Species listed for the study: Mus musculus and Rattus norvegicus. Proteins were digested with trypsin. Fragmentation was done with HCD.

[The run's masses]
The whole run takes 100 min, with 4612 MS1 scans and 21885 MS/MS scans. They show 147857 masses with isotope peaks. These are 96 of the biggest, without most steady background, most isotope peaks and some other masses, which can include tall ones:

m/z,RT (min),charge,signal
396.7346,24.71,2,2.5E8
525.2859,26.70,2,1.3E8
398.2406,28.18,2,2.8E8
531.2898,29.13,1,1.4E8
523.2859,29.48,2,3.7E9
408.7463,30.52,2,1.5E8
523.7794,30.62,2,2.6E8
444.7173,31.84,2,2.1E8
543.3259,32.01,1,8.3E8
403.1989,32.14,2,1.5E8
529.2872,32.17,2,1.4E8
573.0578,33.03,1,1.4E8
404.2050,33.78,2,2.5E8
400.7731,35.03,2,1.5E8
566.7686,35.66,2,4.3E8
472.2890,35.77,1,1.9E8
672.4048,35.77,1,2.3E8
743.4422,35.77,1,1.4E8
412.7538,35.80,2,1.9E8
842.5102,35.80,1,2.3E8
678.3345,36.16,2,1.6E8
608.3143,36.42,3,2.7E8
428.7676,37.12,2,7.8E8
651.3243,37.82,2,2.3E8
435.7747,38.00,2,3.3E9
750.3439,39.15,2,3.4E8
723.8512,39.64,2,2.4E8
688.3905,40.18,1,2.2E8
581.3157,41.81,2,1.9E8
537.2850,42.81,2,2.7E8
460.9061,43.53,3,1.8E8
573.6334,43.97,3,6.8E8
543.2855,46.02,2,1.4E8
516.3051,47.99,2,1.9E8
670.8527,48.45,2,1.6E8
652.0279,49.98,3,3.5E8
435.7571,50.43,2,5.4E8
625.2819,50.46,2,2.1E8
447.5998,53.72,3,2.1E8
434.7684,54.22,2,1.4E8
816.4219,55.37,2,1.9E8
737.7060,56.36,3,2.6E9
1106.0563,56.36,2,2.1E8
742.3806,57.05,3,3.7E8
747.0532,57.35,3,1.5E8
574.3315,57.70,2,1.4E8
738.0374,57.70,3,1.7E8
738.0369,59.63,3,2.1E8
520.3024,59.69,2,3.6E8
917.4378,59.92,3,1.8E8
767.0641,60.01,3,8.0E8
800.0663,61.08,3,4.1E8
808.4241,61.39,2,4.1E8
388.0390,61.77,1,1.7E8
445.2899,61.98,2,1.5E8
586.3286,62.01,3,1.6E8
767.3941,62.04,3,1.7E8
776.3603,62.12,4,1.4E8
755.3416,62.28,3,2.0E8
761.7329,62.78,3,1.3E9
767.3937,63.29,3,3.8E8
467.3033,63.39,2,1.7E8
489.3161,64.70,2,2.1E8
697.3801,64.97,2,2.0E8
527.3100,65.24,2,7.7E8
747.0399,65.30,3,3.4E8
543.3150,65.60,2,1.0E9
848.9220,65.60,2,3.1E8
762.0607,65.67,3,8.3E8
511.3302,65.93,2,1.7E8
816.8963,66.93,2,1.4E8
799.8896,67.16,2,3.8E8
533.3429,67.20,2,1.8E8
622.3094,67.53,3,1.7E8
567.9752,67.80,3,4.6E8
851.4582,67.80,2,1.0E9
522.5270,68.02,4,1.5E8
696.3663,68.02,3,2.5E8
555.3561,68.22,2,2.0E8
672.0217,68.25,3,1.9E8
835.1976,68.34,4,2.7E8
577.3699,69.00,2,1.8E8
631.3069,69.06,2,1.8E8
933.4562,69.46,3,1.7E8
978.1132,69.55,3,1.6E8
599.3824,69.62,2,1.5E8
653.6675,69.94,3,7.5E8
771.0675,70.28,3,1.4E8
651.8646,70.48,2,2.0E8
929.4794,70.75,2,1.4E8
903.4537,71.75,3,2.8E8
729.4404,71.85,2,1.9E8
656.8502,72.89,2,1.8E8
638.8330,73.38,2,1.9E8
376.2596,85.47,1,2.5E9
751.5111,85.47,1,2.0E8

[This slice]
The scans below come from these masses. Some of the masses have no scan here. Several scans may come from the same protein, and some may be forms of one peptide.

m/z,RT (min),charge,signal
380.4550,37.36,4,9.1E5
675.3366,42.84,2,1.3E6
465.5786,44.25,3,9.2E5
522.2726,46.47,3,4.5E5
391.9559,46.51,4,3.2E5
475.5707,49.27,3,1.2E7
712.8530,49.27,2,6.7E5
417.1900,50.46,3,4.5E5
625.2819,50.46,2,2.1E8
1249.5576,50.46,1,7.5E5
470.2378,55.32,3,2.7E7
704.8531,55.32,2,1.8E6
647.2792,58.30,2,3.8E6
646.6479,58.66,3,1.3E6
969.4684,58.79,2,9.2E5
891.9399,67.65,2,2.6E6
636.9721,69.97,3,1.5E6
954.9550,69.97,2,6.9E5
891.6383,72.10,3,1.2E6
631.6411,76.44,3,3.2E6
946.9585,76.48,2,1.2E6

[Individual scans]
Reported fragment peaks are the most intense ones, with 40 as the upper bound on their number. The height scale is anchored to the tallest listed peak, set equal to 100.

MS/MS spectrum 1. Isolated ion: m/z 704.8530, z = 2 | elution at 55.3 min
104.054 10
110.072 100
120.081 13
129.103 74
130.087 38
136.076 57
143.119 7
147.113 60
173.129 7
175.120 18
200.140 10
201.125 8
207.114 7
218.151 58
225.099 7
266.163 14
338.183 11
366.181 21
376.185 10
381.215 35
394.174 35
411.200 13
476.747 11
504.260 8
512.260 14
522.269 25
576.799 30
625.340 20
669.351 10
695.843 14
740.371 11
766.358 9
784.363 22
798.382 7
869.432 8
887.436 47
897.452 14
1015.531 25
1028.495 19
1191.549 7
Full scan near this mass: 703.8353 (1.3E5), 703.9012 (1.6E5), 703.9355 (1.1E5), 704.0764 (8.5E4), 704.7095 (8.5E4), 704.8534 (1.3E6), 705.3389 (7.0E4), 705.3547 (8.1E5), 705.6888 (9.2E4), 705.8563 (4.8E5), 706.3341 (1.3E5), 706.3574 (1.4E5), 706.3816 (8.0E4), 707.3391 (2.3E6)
Labelled peaks:
110.072  immonium H
129.103  y1-18
147.113  y1
218.151  y2
136.076  immonium Y
887.436  y7
130.087  y1-17
381.215  y3
394.174  b3
576.799  y9^2
522.269  b4
1015.531  y8
784.363  b6
366.181  a3
625.340  y5
1028.495  b8
695.843  prec-18^2
512.260  y4
897.452  b7
266.163  internal HK
120.081  immonium F
740.371  y6
104.054  immonium M
200.140  y2-18
376.185  internal FDL
766.358  b6-18
201.125  y2-17
869.432  y7-18
504.260  b4-18
1191.549  b9
Best candidate: [+27.9949]-LDHKFDLMYAK
ID confidence: 0.85

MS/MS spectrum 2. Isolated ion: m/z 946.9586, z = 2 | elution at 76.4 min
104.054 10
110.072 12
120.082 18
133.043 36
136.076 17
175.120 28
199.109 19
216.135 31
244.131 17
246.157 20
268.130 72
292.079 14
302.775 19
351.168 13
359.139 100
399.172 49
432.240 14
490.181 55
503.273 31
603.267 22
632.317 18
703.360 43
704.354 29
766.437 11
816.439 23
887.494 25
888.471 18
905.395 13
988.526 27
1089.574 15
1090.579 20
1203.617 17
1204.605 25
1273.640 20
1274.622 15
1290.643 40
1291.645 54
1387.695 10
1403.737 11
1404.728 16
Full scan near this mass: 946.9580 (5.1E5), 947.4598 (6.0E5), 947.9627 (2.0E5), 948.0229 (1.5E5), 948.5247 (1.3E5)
Labelled peaks:
359.139  b3
490.181  b4
1291.645  y12 13C
703.360  y6
1290.643  y12
133.043  immonium C(cam)
503.273  y4
175.120  y1
988.526  y9
816.439  y7
603.267  b5
246.157  y2
1090.579  y10 13C
199.109  b2
632.317  y5
1203.617  y11
1089.574  y10
292.079  internal C[+57.0215]M
432.240  y3
905.395  b8
1403.737  y13
104.054  immonium M
Best candidate: [+27.9949]-AVC[+57.0215]MLSNTTAIAEAWAR
ID confidence: 0.90

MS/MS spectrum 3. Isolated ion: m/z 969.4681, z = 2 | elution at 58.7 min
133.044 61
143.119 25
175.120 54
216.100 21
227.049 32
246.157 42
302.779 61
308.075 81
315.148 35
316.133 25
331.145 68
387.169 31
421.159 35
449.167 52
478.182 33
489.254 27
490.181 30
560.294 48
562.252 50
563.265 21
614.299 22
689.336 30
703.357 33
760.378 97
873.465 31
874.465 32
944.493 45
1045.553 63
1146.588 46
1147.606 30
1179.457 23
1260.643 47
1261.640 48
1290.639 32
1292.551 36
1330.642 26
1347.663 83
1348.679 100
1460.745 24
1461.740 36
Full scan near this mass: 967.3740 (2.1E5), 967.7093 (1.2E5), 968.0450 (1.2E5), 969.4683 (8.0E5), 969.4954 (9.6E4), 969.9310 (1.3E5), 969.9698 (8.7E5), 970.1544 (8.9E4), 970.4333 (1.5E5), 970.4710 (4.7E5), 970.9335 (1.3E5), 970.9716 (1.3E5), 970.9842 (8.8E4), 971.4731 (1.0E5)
Labelled peaks: none
Best candidate: no reliable match

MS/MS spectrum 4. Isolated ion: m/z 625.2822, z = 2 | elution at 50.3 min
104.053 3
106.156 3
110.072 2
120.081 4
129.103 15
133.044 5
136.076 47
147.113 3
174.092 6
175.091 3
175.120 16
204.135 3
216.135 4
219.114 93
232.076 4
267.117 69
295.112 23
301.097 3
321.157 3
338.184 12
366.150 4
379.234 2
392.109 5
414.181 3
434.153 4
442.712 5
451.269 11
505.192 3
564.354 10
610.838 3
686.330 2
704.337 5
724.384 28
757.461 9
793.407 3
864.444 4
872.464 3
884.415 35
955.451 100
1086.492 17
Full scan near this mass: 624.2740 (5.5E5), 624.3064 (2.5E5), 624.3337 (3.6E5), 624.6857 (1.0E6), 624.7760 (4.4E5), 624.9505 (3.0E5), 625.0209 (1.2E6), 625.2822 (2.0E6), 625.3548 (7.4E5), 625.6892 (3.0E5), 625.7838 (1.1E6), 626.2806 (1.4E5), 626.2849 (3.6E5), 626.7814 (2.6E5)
Labelled peaks:
955.451  y7
267.117  a2
136.076  immonium Y
884.415  y6
724.384  y5
295.112  b2
1086.492  y8
175.120  y1
338.184  y2
451.269  y3
564.354  y4
392.109  internal AC[+57.0215]C[+57.0215]
442.712  y6^2
133.044  immonium C(cam)
232.076  internal AC[+57.0215]
366.150  b3
434.153  internal C[+57.0215]C[+57.0215]L
104.053  immonium M
321.157  y2-17
505.192  internal AC[+57.0215]C[+57.0215]L
Best candidate: YMAC[+57.0215]C[+57.0215]LLYR
ID confidence: 0.99

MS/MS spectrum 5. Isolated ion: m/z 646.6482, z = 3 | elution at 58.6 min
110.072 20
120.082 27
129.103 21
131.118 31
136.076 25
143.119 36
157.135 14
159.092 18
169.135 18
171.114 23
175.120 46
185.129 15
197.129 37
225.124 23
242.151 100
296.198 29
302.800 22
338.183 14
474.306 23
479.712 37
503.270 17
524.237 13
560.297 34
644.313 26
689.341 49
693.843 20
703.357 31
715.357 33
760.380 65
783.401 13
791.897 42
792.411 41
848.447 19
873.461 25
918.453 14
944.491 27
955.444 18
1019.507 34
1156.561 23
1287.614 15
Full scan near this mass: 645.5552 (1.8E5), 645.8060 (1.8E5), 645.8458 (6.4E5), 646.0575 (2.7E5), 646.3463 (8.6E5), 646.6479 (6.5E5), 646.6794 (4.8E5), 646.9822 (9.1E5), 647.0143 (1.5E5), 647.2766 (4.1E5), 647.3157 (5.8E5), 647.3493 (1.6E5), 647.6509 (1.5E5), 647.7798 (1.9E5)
Labelled peaks:
760.380  y6
689.341  y5
175.120  y1
143.119  a2
944.491  y8
873.461  y7
171.114  b2
159.092  immonium W
503.270  y4
Best candidate: AVC[+57.0215]M[+15.9949]LSNTTAIAE[+57.0215]AWAR
ID confidence: 0.35

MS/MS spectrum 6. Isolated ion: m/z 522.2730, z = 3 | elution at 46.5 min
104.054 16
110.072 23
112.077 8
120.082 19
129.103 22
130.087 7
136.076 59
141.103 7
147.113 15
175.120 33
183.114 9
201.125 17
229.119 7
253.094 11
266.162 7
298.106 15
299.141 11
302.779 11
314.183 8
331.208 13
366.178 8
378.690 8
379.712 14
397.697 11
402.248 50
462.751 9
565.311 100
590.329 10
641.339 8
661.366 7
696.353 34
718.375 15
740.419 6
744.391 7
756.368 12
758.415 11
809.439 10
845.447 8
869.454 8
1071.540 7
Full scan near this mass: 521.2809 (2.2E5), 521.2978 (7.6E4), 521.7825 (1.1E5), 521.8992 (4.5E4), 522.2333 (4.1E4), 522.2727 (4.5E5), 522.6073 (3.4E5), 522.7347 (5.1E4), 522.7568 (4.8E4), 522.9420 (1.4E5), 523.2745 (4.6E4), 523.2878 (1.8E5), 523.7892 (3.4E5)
Labelled peaks:
565.311  y4
136.076  immonium Y
402.248  y3
696.353  y5
175.120  y1
110.072  immonium H
120.082  immonium F
201.125  a2
104.054  immonium M
331.208  y2
756.368  b6
253.094  internal DH
809.439  y6
378.690  b6^2
641.339  b5
869.454  b7
314.183  y2-17
366.178  b3
229.119  b2
1071.540  y8
266.162  internal HK
Best candidate: LDHKFDLMYAK[+27.9949]R
ID confidence: 0.90

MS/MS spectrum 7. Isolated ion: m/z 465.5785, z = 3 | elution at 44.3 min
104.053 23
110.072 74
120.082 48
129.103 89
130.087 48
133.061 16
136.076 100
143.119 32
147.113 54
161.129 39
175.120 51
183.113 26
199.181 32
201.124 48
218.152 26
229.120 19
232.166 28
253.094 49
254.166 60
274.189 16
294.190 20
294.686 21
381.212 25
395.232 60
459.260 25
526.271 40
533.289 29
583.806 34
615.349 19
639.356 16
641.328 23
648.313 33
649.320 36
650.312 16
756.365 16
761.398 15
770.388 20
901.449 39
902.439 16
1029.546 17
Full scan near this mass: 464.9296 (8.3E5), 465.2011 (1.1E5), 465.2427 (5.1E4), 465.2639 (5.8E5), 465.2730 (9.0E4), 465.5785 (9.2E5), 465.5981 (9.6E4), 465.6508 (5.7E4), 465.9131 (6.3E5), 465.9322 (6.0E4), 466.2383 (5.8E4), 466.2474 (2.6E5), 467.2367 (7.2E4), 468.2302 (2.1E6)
Labelled peaks: none
Best candidate: unidentified

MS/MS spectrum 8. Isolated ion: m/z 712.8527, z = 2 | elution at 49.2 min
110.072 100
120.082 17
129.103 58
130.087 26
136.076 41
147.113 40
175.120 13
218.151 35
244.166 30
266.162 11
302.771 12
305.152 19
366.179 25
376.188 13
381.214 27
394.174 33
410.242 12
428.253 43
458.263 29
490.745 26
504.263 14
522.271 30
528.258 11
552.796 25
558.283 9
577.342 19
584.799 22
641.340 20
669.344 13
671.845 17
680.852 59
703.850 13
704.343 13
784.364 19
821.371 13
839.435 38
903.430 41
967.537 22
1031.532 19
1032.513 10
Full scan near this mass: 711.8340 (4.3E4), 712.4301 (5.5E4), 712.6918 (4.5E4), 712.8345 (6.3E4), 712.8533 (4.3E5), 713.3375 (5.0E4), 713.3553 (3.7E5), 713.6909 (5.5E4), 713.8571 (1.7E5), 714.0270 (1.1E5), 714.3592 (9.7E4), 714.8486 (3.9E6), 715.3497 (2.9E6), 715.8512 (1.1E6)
Relative to scan 1, the neutral mass is about 16.00 Da heavier. Shared peaks include that scan's b3, b4, b6, y1, y2 and y3. Moved by the same mass, divided by the ion's charge: scan 1's y4 to 528.258, y5 to 641.340, y7 to 903.430, y8 to 1031.532, y9^2 to 584.799.
Labelled peaks:
110.072  immonium H
680.852  prec-64^2
129.103  y1-18
136.076  immonium Y
903.430  y7
147.113  y1
839.435  y7-64
218.151  y2
394.174  b3
522.271  b4
381.214  y3
130.087  y1-17
552.796  y9-64^2
366.179  a3
967.537  y8-64
584.799  y9^2
641.340  y5
784.364  b6
1031.532  y8
577.342  y5-64
120.082  immonium F
504.263  b4-18
703.850  prec-18^2
376.188  internal FDL
669.344  b5
704.343  prec-17^2
528.258  y4
266.162  internal HK
Best candidate: [+27.9949]-LDHKFDLM[+15.9949]YAK
ID confidence: 0.85

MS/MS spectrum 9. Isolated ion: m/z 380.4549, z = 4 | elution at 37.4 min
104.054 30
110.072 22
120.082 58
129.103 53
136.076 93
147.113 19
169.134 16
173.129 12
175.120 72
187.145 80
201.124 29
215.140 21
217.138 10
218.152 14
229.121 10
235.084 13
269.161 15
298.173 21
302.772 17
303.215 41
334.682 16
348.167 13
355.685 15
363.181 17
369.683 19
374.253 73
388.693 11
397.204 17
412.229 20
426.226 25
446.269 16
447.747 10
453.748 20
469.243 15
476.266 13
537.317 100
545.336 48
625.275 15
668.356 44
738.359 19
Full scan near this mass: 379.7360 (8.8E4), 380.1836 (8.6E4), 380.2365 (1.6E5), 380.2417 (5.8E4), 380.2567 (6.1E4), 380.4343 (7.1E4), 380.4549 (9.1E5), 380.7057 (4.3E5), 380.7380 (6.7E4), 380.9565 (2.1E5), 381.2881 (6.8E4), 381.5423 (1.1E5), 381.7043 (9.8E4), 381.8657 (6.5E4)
Labelled peaks:
537.317  y4
136.076  immonium Y
374.253  y3
175.120  y1
120.082  immonium F
668.356  y5
303.215  y2
104.054  immonium M
201.124  internal DL-28
426.226  b7^2
110.072  immonium H
738.359  b6
369.683  b6^2
363.181  internal D[-18.0106]HK
334.682  y5^2
269.161  y4^2
469.243  y11^3
348.167  b3
476.266  b4
235.084  internal D[-18.0106]H
229.121  internal DL
Best candidate: LD[-18.0106]HKFDLMYAKR
ID confidence: 0.55
Competing matches: LDHKFD[-18.0106]LMYAKR 0.30

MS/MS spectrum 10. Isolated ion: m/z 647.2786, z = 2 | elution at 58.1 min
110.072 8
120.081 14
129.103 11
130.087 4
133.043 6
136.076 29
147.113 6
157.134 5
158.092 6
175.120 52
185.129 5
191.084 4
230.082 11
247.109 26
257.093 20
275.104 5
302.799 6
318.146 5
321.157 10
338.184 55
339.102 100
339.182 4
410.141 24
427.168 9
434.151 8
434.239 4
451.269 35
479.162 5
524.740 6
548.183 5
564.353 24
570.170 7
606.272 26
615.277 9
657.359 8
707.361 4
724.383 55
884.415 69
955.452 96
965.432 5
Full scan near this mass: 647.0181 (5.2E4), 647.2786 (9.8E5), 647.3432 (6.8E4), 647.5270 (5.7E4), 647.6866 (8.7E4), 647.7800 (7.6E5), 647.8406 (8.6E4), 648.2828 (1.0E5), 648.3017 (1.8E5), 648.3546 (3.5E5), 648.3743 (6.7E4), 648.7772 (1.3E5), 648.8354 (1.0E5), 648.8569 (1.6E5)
Against scan 4, this peptide measures about 43.99 Da heavier. Shared peaks include scan 4's y1, y2, y3, y4, y5, y6 and y7. Shifted by that mass: that scan's b2 to 339.102, b3 to 410.141.
Labelled peaks:
339.102  b2
955.452  y7
884.415  y6
338.184  y2
724.383  y5
175.120  y1
451.269  y3
136.076  immonium Y
410.141  b3
564.353  y4
321.157  y2-17
615.277  prec-64^2
434.151  internal C[+57.0215]C[+57.0215]L
570.170  b4
133.043  immonium C(cam)
158.092  y1-17
275.104  b2-64
707.361  y5-17
434.239  y3-17
Best candidate: [+27.9949]-YM[+15.9949]AC[+57.0215]C[+57.0215]LLYR
ID confidence: 0.90

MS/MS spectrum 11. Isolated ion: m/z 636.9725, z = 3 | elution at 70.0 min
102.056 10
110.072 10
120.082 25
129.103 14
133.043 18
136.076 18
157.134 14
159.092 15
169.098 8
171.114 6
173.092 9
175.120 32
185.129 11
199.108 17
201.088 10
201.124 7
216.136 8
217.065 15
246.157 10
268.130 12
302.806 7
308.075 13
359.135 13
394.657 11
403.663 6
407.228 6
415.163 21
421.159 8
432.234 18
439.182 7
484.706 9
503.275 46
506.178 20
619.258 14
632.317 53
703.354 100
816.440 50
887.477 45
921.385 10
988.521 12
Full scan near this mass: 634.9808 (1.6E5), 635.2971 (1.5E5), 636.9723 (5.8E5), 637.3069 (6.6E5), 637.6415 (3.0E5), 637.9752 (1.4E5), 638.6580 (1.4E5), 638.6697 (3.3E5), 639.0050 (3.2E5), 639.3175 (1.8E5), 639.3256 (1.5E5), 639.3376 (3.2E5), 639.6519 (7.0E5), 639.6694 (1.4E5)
Compared with scan 2, the neutral mass is about 15.99 Da heavier. The peaks in common include that scan's y1, y2, y3, y4, y5, y6, y7 and y9. Moved by the same mass: scan 2's b4 to 506.178, b5 to 619.258, b8 to 921.385.
Labelled peaks:
703.354  y6
632.317  y5
816.440  y7
503.275  y4
887.477  y8
175.120  y1
506.178  b4
432.234  y3
133.043  immonium C(cam)
199.108  b2
159.092  immonium W
157.134  internal AI-28
619.258  b5
308.075  internal C[+57.0215]M[+15.9949]
988.521  y9
185.129  internal AI
201.088  internal AE
246.157  y2
921.385  b8
102.056  immonium E
173.092  internal TA
421.159  internal C[+57.0215]M[+15.9949]L
201.124  internal LS
171.114  a2
Best candidate: [+27.9949]-AVC[+57.0215]M[+15.9949]LSNTTAIAEAWAR
ID confidence: 0.85

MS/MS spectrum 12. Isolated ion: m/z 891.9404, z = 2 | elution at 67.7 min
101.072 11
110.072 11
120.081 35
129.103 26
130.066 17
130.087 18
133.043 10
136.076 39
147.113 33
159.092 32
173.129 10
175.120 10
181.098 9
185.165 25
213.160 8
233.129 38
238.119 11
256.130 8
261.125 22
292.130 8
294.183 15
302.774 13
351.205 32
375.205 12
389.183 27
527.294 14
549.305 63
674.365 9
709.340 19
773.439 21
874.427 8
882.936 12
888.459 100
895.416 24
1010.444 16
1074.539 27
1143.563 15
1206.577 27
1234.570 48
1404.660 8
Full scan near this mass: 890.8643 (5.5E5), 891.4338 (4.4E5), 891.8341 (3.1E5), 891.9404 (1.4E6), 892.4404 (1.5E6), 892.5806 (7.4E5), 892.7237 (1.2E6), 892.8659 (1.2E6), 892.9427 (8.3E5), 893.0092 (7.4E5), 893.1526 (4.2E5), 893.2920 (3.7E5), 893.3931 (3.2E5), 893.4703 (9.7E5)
Labelled peaks:
888.459  b7
549.305  y5
1234.570  b9
120.081  immonium F
147.113  y1
159.092  immonium W
351.205  y3
1074.539  b8
1206.577  a9
129.103  y1-18
895.416  y7
773.439  b6
709.340  y6
130.087  y1-17
1010.444  y8
294.183  y2
527.294  b4
882.936  prec-18^2
375.205  internal QFV
101.072  immonium Q
238.119  internal PTG-18
133.043  immonium C(cam)
674.365  b5
256.130  internal PTG
Best candidate: [+27.9949]-RTIQFVDWC[+57.0215]PTGFK
ID confidence: 0.70
Competing matches: RT[+27.9949]IQFVDWC[+57.0215]PTGFK 0.10

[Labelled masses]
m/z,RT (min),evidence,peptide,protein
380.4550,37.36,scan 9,LD[-18.0106]HKFDLMYAKR (site uncertain),Tuba1a (or a close relative)
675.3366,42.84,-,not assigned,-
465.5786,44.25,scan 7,not assigned,-
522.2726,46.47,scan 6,LDHKFDLMYAK[+27.9949]R,Tuba1a (or a close relative)
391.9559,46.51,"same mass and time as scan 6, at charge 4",LDHKFDLMYAK[+27.9949]R,Tuba1a (or a close relative)
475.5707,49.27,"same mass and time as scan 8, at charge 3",[+27.9949]-LDHKFDLM[+15.9949]YAK,Tuba1a (or a close relative)
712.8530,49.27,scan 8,[+27.9949]-LDHKFDLM[+15.9949]YAK,Tuba1a (or a close relative)
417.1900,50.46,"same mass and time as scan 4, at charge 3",YMAC[+57.0215]C[+57.0215]LLYR,Tuba1a (or a close relative)
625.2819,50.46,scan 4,YMAC[+57.0215]C[+57.0215]LLYR,Tuba1a (or a close relative)
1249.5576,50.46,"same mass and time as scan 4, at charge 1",YMAC[+57.0215]C[+57.0215]LLYR,Tuba1a (or a close relative)
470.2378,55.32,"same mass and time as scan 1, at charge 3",[+27.9949]-LDHKFDLMYAK,Tuba1a (or a close relative)
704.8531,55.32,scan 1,[+27.9949]-LDHKFDLMYAK,Tuba1a (or a close relative)
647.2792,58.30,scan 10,[+27.9949]-YM[+15.9949]AC[+57.0215]C[+57.0215]LLYR,Tuba1a (or a close relative)
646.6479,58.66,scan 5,AVC[+57.0215]M[+15.9949]LSNTTAIAE[+57.0215]AWAR (only a guess),"Tuba1a (or a close relative), if the peptide is right"
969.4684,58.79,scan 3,not assigned,-
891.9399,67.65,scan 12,[+27.9949]-RTIQFVDWC[+57.0215]PTGFK (uncertain),"Tuba1a (or a close relative), if the peptide is right"
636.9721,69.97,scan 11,[+27.9949]-AVC[+57.0215]M[+15.9949]LSNTTAIAEAWAR,Tuba1a (or a close relative)
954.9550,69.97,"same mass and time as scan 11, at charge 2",[+27.9949]-AVC[+57.0215]M[+15.9949]LSNTTAIAEAWAR,Tuba1a (or a close relative)
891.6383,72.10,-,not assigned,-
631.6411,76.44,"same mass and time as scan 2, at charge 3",[+27.9949]-AVC[+57.0215]MLSNTTAIAEAWAR,Tuba1a (or a close relative)
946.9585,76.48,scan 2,[+27.9949]-AVC[+57.0215]MLSNTTAIAEAWAR,Tuba1a (or a close relative)

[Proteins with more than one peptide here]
- Scans 1, 2, 4, 6, 8, 9, 10 and 11: 4 peptides of Tubulin alpha-1A chain (Tuba1a, P68369, Mus musculus). These scans cover residues 312-320 and 374-402 of its 451 residues. Each could also come from a close relative. Scans 5 and 12 may belong here too.